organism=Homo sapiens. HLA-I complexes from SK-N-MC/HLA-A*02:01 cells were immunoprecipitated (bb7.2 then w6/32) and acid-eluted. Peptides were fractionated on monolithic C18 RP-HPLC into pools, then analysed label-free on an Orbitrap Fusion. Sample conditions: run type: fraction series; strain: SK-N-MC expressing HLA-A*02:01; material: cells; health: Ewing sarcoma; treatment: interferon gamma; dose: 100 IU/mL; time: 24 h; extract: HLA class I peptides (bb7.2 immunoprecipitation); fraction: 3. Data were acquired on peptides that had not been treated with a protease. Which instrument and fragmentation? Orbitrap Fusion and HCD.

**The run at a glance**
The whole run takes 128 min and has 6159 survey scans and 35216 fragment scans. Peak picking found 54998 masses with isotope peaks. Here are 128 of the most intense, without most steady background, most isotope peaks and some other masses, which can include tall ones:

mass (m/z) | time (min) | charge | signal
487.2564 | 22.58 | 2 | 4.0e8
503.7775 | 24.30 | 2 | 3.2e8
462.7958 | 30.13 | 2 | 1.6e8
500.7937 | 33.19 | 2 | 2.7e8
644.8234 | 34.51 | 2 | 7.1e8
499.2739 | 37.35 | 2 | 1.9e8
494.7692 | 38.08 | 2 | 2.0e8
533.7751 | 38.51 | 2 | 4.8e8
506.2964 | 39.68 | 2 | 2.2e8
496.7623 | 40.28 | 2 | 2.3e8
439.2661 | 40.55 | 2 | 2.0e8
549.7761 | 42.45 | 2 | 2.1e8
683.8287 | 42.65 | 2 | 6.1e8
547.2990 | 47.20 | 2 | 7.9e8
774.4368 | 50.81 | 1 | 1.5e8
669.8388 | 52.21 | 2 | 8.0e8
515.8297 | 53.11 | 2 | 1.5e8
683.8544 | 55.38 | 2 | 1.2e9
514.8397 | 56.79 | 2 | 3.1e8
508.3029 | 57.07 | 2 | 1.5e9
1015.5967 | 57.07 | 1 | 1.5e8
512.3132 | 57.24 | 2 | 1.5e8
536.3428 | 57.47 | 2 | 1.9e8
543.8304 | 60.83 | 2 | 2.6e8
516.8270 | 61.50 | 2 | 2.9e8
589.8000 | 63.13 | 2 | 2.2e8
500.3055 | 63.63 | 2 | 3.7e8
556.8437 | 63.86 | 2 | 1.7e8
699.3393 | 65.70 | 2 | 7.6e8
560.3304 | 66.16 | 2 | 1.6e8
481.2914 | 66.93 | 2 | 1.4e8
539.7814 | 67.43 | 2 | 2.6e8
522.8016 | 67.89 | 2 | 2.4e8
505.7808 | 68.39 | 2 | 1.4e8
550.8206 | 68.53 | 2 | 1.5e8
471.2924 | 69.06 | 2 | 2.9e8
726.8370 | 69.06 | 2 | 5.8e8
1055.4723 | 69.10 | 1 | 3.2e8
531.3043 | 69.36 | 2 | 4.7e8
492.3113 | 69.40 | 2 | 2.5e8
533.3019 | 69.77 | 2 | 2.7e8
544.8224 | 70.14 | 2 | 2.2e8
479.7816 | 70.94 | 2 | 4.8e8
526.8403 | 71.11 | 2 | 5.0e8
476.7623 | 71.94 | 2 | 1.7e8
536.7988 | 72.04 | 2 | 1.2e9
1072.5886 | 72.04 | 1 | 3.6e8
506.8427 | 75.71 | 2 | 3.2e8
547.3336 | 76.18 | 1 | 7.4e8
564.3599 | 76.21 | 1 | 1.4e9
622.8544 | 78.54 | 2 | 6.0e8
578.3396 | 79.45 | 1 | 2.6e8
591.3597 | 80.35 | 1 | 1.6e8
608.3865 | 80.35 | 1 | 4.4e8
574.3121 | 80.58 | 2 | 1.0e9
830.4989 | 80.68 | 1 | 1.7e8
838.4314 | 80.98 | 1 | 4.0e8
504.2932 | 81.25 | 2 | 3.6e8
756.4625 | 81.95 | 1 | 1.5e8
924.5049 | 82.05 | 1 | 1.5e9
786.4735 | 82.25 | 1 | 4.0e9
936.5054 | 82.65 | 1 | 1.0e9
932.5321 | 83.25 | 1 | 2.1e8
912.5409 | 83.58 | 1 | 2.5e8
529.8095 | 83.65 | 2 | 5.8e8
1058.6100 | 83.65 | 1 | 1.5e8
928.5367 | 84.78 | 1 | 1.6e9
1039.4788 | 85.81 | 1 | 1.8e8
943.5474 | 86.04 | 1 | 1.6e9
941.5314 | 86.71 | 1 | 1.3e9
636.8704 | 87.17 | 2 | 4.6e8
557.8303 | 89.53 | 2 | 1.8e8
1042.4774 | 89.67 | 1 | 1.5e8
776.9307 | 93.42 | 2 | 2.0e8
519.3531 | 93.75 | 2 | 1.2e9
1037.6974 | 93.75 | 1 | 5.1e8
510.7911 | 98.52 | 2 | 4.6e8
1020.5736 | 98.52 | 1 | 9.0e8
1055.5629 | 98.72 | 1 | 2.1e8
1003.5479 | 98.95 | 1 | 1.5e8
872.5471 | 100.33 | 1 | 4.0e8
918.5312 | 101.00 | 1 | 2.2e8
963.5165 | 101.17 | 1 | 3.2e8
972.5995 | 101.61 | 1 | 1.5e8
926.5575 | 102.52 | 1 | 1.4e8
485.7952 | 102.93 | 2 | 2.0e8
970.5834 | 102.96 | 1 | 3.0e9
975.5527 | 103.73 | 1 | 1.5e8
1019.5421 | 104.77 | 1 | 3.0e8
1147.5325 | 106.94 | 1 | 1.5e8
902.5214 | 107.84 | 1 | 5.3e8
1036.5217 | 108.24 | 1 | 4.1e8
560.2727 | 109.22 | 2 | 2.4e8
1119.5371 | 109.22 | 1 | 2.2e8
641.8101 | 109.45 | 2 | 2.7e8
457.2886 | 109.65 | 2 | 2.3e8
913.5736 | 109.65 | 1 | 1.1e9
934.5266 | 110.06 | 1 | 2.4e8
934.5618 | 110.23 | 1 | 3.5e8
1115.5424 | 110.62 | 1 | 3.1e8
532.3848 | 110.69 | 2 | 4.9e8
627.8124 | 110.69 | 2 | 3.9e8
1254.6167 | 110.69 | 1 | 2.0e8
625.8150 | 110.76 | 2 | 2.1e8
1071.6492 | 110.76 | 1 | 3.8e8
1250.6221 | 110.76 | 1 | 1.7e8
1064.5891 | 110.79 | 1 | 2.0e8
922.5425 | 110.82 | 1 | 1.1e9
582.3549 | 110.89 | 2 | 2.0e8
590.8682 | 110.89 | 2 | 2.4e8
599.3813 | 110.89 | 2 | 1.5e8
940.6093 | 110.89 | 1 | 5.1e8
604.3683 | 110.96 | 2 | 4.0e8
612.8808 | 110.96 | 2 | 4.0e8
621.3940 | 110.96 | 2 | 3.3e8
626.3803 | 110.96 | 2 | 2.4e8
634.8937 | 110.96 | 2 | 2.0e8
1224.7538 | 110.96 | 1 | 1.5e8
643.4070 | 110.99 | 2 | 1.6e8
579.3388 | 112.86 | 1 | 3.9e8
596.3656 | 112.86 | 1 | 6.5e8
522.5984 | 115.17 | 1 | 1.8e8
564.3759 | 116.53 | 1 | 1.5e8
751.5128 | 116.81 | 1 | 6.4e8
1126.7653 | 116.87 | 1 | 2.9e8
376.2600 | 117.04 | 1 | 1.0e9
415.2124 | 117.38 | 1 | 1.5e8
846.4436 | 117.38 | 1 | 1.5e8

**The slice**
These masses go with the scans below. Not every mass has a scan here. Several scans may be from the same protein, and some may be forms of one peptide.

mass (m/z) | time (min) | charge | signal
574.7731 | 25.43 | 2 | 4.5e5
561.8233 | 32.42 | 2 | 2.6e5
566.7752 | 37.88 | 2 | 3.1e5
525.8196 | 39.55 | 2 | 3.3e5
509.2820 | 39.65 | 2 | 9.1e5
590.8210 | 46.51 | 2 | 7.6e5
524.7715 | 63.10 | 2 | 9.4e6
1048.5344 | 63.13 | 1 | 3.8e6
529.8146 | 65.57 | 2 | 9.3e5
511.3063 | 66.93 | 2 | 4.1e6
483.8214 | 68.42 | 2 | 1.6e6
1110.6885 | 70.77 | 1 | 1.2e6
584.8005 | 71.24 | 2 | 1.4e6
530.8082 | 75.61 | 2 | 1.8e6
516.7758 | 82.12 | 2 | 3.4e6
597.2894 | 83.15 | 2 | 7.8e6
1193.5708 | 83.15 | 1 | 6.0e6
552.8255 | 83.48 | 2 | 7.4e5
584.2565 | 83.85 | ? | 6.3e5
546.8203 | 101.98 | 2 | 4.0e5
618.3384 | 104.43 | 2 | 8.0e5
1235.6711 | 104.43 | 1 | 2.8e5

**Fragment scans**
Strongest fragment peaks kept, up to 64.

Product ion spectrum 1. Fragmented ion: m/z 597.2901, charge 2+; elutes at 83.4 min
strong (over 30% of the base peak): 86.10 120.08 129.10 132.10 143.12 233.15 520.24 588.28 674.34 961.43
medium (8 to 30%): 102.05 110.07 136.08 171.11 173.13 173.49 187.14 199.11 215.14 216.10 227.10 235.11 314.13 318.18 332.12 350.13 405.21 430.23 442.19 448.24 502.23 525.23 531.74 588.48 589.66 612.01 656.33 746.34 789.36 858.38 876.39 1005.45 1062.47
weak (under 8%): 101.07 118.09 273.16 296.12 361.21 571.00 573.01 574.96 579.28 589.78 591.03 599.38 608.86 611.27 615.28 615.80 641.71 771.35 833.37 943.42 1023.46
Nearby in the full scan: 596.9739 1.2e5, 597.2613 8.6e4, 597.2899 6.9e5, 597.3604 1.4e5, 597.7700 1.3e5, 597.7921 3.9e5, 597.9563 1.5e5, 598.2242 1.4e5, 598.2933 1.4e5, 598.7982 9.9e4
Assigned peaks:
y1 +L 132.10
y2 +T 233.15
y3 +Q 361.21
y4 +S 448.24
y6 +PE 674.34
y7 +D 789.36
y8 +S 876.39
y9 +F 1023.46
b2 +GL 171.11
b3 +F 318.18
b4 +S 405.21
b5 +D 520.24
b7 +PE 746.34
b8 +S 833.37
b9 +Q 961.43
b10 +T 1062.47
y2-H2O 215.14
y4-H2O 430.23
y6-H2O 656.33
y7-H2O 771.35
y8-H2O 858.38
y9-H2O 1005.45
b5-H2O 502.23
b9-H2O 943.42
a2 143.12
p-H2O++ 588.28
internal-PE-CO 199.11
internal-SQ 216.10
internal-PE 227.10
internal-FS 235.11
internal-PES-H2O 296.12
internal-PES 314.13
internal-FSD-H2O 332.12
internal-FSD 350.13
internal-PESQ 442.19
imm L/I 86.10
imm Q 101.07
imm E 102.05
imm F 120.08
Best candidate: GLFSDPESQTL
Match confidence: confident, 99%

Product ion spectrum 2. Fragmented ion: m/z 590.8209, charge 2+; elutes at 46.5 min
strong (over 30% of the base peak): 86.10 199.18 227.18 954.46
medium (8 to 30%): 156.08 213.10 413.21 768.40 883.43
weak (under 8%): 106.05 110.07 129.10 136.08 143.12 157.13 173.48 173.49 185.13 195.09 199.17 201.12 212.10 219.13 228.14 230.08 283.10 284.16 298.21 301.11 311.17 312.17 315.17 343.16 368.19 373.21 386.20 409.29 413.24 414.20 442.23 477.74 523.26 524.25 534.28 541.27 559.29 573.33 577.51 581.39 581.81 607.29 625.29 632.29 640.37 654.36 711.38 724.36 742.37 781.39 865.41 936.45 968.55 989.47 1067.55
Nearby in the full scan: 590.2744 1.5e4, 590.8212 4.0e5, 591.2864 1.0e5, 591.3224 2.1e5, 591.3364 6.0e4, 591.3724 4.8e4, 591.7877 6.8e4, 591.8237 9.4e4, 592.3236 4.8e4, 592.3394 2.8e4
Assigned peaks:
y1 +H 156.08
y2 +G 213.10
y3 +V 312.17
y4 +T 413.21
y5 +Q 541.27
y6 +I 654.36
y7 +G 711.38
y8 +G 768.40
y9 +D 883.43
y10 +A 954.46
y10++ 477.74
y11 +I 1067.55
y11++ 534.28
b2 +II 227.18
b3 +A 298.21
b4 +D 413.24
b7 +GGI 640.37
b10 +QTV 968.55
y2-H2O 195.09
y5-H2O 523.26
y5-NH3 524.25
y9-H2O 865.41
y10-H2O 936.45
a2 199.18
p-H2O++ 581.81
internal-IA-CO 157.13
internal-IA 185.13
internal-TV 201.12
internal-GGI 228.14
internal-DGG 230.08
internal-ADGG 301.11
internal-DGGI 343.16
internal-QTVG 386.20
imm L/I 86.10
imm H 110.07
Best candidate: IIADGGIQTVGH
Match confidence: confident, 99%

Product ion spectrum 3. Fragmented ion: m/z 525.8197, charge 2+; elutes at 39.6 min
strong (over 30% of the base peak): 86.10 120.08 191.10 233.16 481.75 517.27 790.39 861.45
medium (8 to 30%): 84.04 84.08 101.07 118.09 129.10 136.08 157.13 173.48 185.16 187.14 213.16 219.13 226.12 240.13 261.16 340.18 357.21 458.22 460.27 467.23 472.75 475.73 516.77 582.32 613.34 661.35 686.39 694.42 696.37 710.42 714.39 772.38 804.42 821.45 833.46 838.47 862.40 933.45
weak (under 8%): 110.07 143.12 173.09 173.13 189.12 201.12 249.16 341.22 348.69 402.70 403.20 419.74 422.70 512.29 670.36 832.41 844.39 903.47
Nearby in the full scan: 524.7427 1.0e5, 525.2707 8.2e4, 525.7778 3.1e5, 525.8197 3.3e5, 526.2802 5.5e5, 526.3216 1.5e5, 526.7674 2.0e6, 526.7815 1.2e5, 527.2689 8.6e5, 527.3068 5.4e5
Assigned peaks:
y3 +PQL 357.21
y5 +PQ 582.32
y6 +K 710.42
y7 +Q 838.47
y7++ 419.74
b2 +VL 213.16
b3 +Q 341.22
b6 +KPQ 694.42
b8++ +PQ 460.27
y3-NH3 340.18
y7-NH3 821.45
a2 185.16
imm Q-NH3 84.04
imm K-NH3 84.08
imm L/I 86.10
imm Q 101.07
Best candidate: VLQKPQPQL
Match confidence: confident, 99%
Probable second peptide in the scan: RLNQTTFTA (2+, m/z 526.28): y2 191.10, b4 512.29, b5 613.34, b6 714.39, b7 861.45

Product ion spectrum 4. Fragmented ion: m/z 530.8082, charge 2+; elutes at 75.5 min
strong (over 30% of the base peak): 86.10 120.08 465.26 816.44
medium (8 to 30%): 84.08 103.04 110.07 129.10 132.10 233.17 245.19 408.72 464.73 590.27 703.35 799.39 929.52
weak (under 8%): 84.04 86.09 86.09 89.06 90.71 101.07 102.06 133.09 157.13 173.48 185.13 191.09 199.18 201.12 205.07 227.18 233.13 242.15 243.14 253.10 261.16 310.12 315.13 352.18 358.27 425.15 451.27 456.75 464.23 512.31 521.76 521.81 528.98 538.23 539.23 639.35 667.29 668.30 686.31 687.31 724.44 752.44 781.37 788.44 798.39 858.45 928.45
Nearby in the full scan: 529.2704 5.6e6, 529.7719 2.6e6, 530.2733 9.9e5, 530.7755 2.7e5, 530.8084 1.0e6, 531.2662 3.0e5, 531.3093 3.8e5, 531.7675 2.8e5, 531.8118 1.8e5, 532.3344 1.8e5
Assigned peaks:
y1 +I 132.10
y2 +L 245.19
y3 +L 358.27
b5 590.27
b6 +L 703.35
b6++ 352.18
b7 +L 816.44
b7++ 408.72
b8 +L 929.52
b8++ 465.26
y2-H2O 227.18
b6-CH4SO 639.35
b7-CH4SO 752.44
b8-NH3++ 456.75
a7 788.44
p-H2O++ 521.81
internal-AL-CO 157.13
internal-AL 185.13
internal-DQA 315.13
imm Q-NH3 84.04
imm K-NH3 84.08
imm L/I 86.10
imm Q 101.07
Best candidate: KM[Oxidation]DQALLLI
Match confidence: confident, 99%

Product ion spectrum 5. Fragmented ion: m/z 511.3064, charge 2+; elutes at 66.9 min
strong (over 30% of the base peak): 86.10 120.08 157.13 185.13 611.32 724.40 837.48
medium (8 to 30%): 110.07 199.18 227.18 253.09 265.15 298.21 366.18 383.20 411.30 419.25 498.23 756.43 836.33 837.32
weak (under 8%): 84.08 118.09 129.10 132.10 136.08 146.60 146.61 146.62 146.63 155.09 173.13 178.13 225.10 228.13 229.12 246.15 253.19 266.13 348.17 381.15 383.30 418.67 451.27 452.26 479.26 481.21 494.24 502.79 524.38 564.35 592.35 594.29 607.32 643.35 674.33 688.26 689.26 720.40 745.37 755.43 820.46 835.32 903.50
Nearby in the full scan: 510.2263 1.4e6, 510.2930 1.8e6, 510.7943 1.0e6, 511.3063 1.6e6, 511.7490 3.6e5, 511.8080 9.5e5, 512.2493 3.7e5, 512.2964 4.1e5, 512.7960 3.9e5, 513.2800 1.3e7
Assigned peaks:
y1 +V 118.09
y2 +Q 246.15
y3 +H 383.20
y4 +D 498.23
y5 +I 611.32
y6 +L 724.40
y7 +L 837.48
y7++ 419.25
b2 +AI 185.13
b3 +L 298.21
b4 +L 411.30
b5 +I 524.38
y2-H2O 228.13
y2-NH3 229.12
y3-NH3 366.18
y4-NH3 481.21
y5-NH3 594.29
y7-NH3 820.46
a2 157.13
a4 383.30
p-NH3++ 502.79
internal-IL-CO 199.18
internal-DH-CO 225.10
internal-IL 227.18
internal-DH 253.09
internal-HQ 266.13
internal-DHQ 381.15
internal-LIDH 479.26
internal-IDHQ 494.24
imm L/I 86.10
imm H 110.07
Best candidate: AILLIDHQV
Match confidence: confident, 99%

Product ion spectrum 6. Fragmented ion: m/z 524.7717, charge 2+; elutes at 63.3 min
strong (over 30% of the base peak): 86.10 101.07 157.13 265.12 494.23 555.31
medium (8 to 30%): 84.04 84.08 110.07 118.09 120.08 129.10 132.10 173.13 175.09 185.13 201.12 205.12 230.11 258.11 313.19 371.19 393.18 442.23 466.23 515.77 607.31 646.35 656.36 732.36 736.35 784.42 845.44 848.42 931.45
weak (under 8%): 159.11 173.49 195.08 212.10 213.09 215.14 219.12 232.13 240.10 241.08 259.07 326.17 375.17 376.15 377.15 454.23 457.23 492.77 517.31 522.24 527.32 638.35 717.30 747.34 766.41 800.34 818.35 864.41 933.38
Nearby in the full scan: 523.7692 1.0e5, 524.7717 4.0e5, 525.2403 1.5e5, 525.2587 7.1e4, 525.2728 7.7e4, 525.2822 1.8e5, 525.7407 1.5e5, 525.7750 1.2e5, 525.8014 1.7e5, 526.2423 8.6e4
Assigned peaks:
y1 +V 118.09
y2 +M[Oxidation] 265.12
y3 +Q 393.18
y4 +T 494.23
y5 +L 607.31
y6 +E 736.35
y7 +Q 864.41
b2 +AL 185.13
b3 +Q 313.19
b4 +E 442.23
b5 +L 555.31
b6 +T 656.36
b7 +Q 784.42
b8 +M[Oxidation] 931.45
y2-CH4SO 201.12
y3-H2O 375.17
y3-NH3 376.15
b6-H2O 638.35
b7-H2O 766.41
a2 157.13
a5 527.32
p-CH4SO++ 492.77
p-H2O++ 515.77
internal-TQ-H2O 212.10
internal-LT 215.14
internal-TQ 230.11
internal-QE-H2O 240.10
internal-QE 258.11
internal-LQE 371.19
internal-TQM[Oxidation] 377.15
imm E-H2O 84.04
imm L/I 86.10
imm Q 101.07
Best candidate: ALQELTQM[Oxidation]V
Match confidence: confident, 99%

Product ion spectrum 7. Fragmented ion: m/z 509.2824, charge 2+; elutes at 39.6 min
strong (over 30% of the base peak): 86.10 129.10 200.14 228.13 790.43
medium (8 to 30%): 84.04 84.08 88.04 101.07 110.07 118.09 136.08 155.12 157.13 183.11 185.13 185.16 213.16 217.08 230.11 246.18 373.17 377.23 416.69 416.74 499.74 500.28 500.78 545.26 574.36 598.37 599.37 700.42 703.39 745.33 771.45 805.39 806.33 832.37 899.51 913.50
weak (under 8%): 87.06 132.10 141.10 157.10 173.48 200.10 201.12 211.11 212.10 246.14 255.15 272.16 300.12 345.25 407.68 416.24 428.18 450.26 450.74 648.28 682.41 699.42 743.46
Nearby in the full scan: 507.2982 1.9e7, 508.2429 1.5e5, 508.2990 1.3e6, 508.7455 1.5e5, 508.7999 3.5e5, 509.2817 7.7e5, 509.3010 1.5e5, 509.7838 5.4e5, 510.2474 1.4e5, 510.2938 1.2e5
Assigned peaks:
y1 +V 118.09
y2 +K 246.18
y3 +V 345.25
y5 +TQ 574.36
y6 +E 703.39
y7 +S 790.43
b2 +NL 228.13
b5 +SET 545.26
b8++ +QVK 450.74
b2-NH3 211.11
a1 87.06
a2 200.14
p-H2O++ 500.28
internal-LS-H2O 183.11
internal-LS 201.12
internal-TQ-H2O 212.10
internal-SE 217.08
internal-TQ 230.11
imm E-H2O 84.04
imm K-NH3 84.08
imm L/I 86.10
imm Q 101.07
Best candidate: NLSETQVKV
Match confidence: confident, 99%

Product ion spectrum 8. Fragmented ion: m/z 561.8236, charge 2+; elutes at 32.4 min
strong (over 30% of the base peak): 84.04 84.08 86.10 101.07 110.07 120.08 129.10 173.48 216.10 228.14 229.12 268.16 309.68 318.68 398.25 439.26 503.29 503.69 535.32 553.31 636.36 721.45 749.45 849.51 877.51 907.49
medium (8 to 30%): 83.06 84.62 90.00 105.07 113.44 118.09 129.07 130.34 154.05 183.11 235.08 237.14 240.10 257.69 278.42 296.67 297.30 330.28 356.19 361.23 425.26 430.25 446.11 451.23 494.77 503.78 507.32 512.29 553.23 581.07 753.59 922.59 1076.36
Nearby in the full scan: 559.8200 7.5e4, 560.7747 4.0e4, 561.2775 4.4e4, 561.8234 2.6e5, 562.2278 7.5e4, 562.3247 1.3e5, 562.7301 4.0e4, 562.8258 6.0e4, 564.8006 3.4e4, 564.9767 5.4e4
Assigned peaks:
y1 +V 118.09
b3 +RLQ 398.25
b4 +H 535.32
b4++ 268.16
b5 +T 636.36
b5++ 318.68
b6 +L 749.45
b7 +Q 877.51
b7++ 439.26
b8++ +Q 503.29
y2-H2O 228.14
y2-NH3 229.12
y3-H2O 356.19
b5-H2O++ 309.68
b7-H2O++ 430.25
b8-NH3++ 494.77
a4 507.32
a6 721.45
a7 849.51
p-NH3++ 553.31
imm Q-NH3 84.04
imm L/I 86.10
imm Q 101.07
imm H 110.07
Best candidate: RLQHTLQQV
Match confidence: confident, 99%

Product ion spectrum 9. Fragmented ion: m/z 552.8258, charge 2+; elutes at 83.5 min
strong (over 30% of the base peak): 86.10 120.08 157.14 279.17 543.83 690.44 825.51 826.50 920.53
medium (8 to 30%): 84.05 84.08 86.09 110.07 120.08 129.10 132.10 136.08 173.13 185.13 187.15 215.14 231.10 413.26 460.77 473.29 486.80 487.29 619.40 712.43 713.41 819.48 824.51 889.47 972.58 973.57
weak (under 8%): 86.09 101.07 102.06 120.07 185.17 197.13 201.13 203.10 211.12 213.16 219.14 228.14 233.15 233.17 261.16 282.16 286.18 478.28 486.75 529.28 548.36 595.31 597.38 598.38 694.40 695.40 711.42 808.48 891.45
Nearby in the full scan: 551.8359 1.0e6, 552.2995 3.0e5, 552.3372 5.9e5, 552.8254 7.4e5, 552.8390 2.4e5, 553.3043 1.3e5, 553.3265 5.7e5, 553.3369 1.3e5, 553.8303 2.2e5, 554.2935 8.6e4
Assigned peaks:
y1 +L 132.10
y2 +F 279.17
y4 +RL 548.36
y5 +A 619.40
y6 +A 690.44
y7 +E 819.48
y8 +T 920.53
y8++ 460.77
b2 +AL 185.13
b3 +T 286.18
b9 973.57
b9++ 487.29
y2-H2O 261.16
b8-H2O 808.48
b9-H2O++ 478.28
a2 157.14
p-H2O++ 543.83
internal-LT-CO 187.15
internal-LT-H2O 197.13
internal-TE-CO 203.10
internal-LT 215.14
internal-TE 231.10
imm E-H2O 84.05
imm L/I 86.10
imm E 102.06
imm F 120.08
Best candidate: ALTEAARLFL
Match confidence: confident, 99%

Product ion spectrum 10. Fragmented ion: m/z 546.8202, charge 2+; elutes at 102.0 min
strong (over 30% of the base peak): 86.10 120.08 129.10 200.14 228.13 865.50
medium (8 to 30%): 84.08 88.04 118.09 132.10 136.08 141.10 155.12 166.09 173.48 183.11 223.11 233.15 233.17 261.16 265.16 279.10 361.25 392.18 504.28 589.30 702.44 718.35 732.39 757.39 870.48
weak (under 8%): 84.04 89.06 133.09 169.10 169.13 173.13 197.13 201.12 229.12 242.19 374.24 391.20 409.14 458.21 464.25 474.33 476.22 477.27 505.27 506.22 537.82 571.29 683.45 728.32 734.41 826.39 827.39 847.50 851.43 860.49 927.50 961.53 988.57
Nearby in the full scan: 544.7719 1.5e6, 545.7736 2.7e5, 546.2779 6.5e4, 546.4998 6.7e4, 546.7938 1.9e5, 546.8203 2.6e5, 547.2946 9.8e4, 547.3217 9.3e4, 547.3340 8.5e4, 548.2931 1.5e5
Assigned peaks:
y1 +L 132.10
y2 +T 233.15
y3 +K 361.25
y4 +I 474.33
y6 +DL 702.44
y7 +Y 865.50
b2 +NI 228.13
b3 +Y 391.20
b4 +D 506.22
b6 +LI 732.39
b7 +K 860.49
b8 +T 961.53
y7-H2O 847.50
a2 200.14
p-H2O++ 537.82
internal-DL-CO 201.12
internal-DL 229.12
internal-IK 242.19
internal-YD 279.10
internal-IYD 392.18
imm K-NH3 84.08
imm L/I 86.10
imm D 88.04
imm Y 136.08
Best candidate: NIYDLIKTL
Match confidence: confident, 99%

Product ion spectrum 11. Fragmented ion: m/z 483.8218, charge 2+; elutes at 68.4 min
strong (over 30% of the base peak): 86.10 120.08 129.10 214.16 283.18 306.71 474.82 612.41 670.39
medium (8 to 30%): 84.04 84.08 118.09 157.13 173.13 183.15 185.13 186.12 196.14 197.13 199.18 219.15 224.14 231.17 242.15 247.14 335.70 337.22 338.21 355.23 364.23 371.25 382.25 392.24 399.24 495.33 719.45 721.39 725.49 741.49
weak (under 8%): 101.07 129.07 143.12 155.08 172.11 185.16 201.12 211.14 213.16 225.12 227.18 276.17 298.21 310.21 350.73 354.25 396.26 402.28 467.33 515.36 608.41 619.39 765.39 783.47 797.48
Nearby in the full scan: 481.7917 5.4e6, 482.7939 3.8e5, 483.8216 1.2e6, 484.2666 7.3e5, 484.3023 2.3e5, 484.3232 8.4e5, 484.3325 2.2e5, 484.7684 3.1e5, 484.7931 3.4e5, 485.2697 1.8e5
Assigned peaks:
y1 +V 118.09
y2 +L 231.17
y5 +GKV 515.36
y6 +P 612.41
y6++ 306.71
y7 +L 725.49
b2 +QL 242.15
b3 +L 355.23
y2-H2O 213.16
b2-H2O 224.14
b2-NH3 225.12
b3-H2O 337.22
b3-NH3 338.21
b6-H2O 619.39
b7-NH3 719.45
a1 101.07
a2 214.16
p-H2O++ 474.82
internal-PG 155.08
internal-LP-CO 183.15
internal-GK 186.12
internal-LL-CO 199.18
internal-LP 211.14
internal-LL 227.18
internal-PGK 283.18
internal-PGKV 382.25
internal-LPGK 396.26
internal-PGKVL 495.33
imm Q-NH3 84.04
imm K-NH3 84.08
imm L/I 86.10
Best candidate: QLLPGKVLV
Match confidence: confident, 99%

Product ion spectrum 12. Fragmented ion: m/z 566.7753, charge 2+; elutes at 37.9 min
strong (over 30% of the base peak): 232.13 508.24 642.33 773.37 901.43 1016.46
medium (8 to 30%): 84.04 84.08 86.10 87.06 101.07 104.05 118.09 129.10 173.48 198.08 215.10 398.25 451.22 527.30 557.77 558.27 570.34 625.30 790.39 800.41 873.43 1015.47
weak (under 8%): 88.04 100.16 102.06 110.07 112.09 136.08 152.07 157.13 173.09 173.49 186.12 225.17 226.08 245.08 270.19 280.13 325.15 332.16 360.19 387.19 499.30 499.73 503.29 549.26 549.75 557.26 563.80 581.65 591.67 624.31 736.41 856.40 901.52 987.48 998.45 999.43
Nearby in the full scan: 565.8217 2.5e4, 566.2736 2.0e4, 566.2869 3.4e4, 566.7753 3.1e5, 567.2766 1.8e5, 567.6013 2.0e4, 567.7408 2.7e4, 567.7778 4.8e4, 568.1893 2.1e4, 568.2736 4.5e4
Assigned peaks:
y1 +V 118.09
y2 +N 232.13
y3 +Q 360.19
b2 +RL 270.19
b3 +Q 398.25
b4 +E 527.30
b5 +D 642.33
b6 +M 773.37
b6++ 387.19
b7 +Q 901.43
b7++ 451.22
b8 +N 1015.47
b8++ 508.24
y2-NH3 215.10
b5-H2O 624.31
b5-NH3 625.30
b8-NH3 998.45
b8-NH3++ 499.73
a4 499.30
a7 873.43
a8 987.48
p-H2O++ 557.77
p-NH3++ 558.27
internal-ED 245.08
imm E-H2O 84.04
imm L/I 86.10
imm N 87.06
imm D 88.04
imm Q 101.07
imm E 102.06
imm M 104.05
imm R-NH3 112.09
Best candidate: RLQEDMQNV
Match confidence: confident, 99%

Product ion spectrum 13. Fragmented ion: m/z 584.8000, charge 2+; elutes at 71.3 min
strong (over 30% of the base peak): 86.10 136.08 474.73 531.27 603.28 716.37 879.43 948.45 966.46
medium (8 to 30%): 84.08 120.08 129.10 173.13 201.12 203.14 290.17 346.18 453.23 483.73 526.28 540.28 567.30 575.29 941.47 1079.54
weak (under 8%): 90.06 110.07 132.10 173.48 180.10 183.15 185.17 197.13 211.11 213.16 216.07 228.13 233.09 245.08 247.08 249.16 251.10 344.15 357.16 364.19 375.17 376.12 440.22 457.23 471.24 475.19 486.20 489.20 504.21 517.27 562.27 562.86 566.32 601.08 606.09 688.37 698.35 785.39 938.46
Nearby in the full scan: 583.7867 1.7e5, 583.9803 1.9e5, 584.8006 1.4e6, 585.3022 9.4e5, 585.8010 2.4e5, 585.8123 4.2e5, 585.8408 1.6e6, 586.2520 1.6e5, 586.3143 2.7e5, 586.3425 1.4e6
Assigned peaks:
y1 +A 90.06
y2 +I 203.14
y3 +S 290.17
y4 +Y 453.23
y5 +L 566.32
b3 +KMD 375.17
b4 +E 504.21
b5 +V 603.28
b6 +L 716.37
b7 +Y 879.43
b7++ 440.22
b8 +S 966.46
b8++ 483.73
b9 +I 1079.54
b9++ 540.28
b3-H2O 357.16
b4-H2O 486.20
b6-H2O 698.35
b8-H2O 948.45
b8-H2O++ 474.73
b9-H2O++ 531.27
a5 575.29
a6 688.37
a8 938.46
internal-SI-CO 173.13
internal-VL-CO 185.17
internal-SI 201.12
internal-VL 213.16
internal-YS-H2O 233.09
internal-DE 245.08
internal-MD 247.08
internal-YS 251.10
internal-DEV 344.15
internal-LYS-H2O 346.18
internal-LYS 364.19
internal-MDE 376.12
internal-DEVL 457.23
internal-MDEV 475.19
imm K-NH3 84.08
imm L/I 86.10
imm Y 136.08
Best candidate: KMDEVLYSIA
Match confidence: confident, 99%

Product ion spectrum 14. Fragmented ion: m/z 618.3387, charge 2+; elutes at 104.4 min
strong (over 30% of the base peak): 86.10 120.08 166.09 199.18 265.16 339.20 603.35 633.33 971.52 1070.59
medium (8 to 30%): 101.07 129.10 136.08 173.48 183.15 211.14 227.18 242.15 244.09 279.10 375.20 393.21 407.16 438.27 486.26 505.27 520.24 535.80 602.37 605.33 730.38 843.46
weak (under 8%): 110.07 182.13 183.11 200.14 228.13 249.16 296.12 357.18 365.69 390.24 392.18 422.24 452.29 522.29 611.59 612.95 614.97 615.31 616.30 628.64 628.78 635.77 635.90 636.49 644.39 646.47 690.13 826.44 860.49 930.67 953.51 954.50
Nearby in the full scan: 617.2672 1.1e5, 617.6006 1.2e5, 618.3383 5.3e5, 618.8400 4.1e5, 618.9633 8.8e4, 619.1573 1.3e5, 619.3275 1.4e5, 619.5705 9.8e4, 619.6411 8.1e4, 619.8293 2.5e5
Assigned peaks:
y1 +F 166.09
y2 +V 265.16
y3 +Q 393.21
y5 +PL 603.35
b2 +LL 227.18
b3 +Y 390.24
b4 +D 505.27
b5 +Q 633.33
b6 +P 730.38
b7 +L 843.46
b8 +Q 971.52
b9 +V 1070.59
y3-H2O 375.20
b5-H2O 615.31
b5-NH3 616.30
b7-NH3 826.44
b8-H2O 953.51
b8-NH3 954.50
a2 199.18
a5 605.33
internal-PL-CO 183.15
internal-QV-CO 200.14
internal-PL 211.14
internal-QV 228.13
internal-LQ 242.15
internal-DQ 244.09
internal-YD 279.10
internal-QPL 339.20
internal-LYD 392.18
internal-YDQ 407.16
internal-PLQV 438.27
internal-LYDQ 520.24
imm L/I 86.10
imm Q 101.07
imm F 120.08
imm Y 136.08
Best candidate: LLYDQPLQVF
Match confidence: confident, 99%

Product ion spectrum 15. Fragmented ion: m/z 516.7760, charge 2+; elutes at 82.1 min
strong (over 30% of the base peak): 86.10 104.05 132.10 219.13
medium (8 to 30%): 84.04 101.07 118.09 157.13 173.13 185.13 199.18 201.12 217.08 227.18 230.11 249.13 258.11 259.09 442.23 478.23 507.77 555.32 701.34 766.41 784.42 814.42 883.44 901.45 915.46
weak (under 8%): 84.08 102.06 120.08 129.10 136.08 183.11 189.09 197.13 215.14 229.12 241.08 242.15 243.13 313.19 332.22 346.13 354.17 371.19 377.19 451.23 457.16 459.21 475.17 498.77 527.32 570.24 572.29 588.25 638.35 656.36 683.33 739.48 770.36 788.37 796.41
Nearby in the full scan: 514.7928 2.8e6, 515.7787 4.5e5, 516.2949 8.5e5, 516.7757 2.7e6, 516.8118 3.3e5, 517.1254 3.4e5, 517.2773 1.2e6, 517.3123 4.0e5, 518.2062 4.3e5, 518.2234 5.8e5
Against scan 6, this peptide measures about 15.99 Da lighter. The peaks in common include scan 6's b2, b3, b4, b5, b6, b7 and y1. Moved by the same mass: that scan's b8 to 915.46, y2 to 249.13, y3 to 377.19, y4 to 478.23.
Assigned peaks:
y1 +V 118.09
y2 +M 249.13
y3 +Q 377.19
y4 +T 478.23
b2 +AL 185.13
b3 +Q 313.19
b4 +E 442.23
b5 +L 555.32
b6 +T 656.36
b7 +Q 784.42
b8 +M 915.46
b6-H2O 638.35
b7-H2O 766.41
a2 157.13
a5 527.32
p-H2O++ 507.77
internal-LT-H2O 197.13
internal-LT 215.14
internal-TQ 230.11
internal-LQ 242.15
internal-EL 243.13
internal-QE 258.11
internal-LQE 371.19
imm E-H2O 84.04
imm L/I 86.10
imm Q 101.07
imm E 102.06
imm M 104.05
Best candidate: ALQELTQMV
Match confidence: confident, 99%

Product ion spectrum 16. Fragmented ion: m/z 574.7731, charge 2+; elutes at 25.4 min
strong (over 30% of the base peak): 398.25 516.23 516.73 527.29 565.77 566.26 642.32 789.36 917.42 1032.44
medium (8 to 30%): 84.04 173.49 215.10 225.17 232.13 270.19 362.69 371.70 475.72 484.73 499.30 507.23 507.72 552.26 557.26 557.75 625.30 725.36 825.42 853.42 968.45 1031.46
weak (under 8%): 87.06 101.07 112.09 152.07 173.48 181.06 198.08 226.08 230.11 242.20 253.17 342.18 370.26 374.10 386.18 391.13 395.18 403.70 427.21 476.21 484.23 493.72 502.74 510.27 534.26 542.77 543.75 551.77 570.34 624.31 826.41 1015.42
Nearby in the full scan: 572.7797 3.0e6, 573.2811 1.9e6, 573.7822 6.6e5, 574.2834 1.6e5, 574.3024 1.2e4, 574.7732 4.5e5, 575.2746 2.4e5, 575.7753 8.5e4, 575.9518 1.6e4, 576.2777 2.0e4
Against scan 12, the neutral mass is about 16.00 Da heavier. Shared peaks include that scan's b2, b3, b4, b5 and y2. Shifted by that mass, divided by the ion's charge: scan 12's b6 to 789.36, b6++ to 395.18, b7 to 917.42, b8 to 1031.46, b8++ to 516.23.
Assigned peaks:
y2 +NV 232.13
y4 +M[Oxidation]Q 507.23
b2 +RL 270.19
b3 +Q 398.25
b4 +E 527.29
b5 +D 642.32
b6 +M[Oxidation] 789.36
b6++ 395.18
b7 +Q 917.42
b8 +N 1031.46
b8++ 516.23
y2-NH3 215.10
y3-H2O 342.18
b2-NH3 253.17
b4-NH3 510.27
b5-H2O 624.31
b5-NH3 625.30
b6-CH4SO 725.36
b6-H2O++ 386.18
b7-CH4SO 853.42
b8-NH3++ 507.72
a2 242.20
a3 370.26
a4 499.30
p-CH4SO++ 542.77
p-H2O++ 565.77
p-NH3++ 566.26
internal-DM[Oxidation]Q 391.13
imm E-H2O 84.04
imm N 87.06
imm Q 101.07
imm R-NH3 112.09
Best candidate: RLQEDM[Oxidation]QNV
Match confidence: confident, 99%

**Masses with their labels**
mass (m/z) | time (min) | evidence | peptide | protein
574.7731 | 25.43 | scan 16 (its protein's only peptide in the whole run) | RLQEDM[Oxidation]QNV | ACBD5 (rests on one peptide)
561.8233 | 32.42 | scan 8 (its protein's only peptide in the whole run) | RLQHTLQQV | DFFA (rests on one peptide)
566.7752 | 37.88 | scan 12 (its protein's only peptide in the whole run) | RLQEDMQNV | ACBD5 (rests on one peptide)
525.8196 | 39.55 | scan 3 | VLQKPQPQL | EXOSC10
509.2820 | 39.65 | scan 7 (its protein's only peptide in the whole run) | NLSETQVKV | VAX1 (or a close relative) (rests on one peptide)
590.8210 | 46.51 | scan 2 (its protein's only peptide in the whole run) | IIADGGIQTVGH | IMPDH1 (rests on one peptide)
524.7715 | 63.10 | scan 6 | ALQELTQM[Oxidation]V | CIC
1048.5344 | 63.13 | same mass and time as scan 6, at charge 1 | ALQELTQM[Oxidation]V | CIC
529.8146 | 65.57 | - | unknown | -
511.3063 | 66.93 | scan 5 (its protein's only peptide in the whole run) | AILLIDHQV | RHPN2P1 (or a close relative) (rests on one peptide)
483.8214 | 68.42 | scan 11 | QLLPGKVLV | CIC
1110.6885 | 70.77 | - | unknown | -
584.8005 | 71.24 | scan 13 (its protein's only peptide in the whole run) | KMDEVLYSIA | TXNL4A (rests on one peptide)
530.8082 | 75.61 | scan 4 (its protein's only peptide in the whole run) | KM[Oxidation]DQALLLI | HGSNAT (rests on one peptide)
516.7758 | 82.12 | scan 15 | ALQELTQMV | CIC
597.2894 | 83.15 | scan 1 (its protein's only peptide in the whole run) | GLFSDPESQTL | USP4 (rests on one peptide)
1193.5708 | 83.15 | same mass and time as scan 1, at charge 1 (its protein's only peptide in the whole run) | GLFSDPESQTL | USP4 (rests on one peptide)
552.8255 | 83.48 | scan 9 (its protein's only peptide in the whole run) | ALTEAARLFL | F8A1 (rests on one peptide)
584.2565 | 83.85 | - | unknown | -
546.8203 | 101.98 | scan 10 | NIYDLIKTL | GTF2H2C (or a close relative)
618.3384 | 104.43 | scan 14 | LLYDQPLQVF | ERBIN
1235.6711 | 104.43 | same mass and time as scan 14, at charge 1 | LLYDQPLQVF | ERBIN

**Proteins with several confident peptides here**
- Scans 6, 11 and 15: 2 peptides of Protein capicua homolog (CIC, Q96RK0). These scans cover residues 1281-1289 and 1825-1833 of its 2517 residues.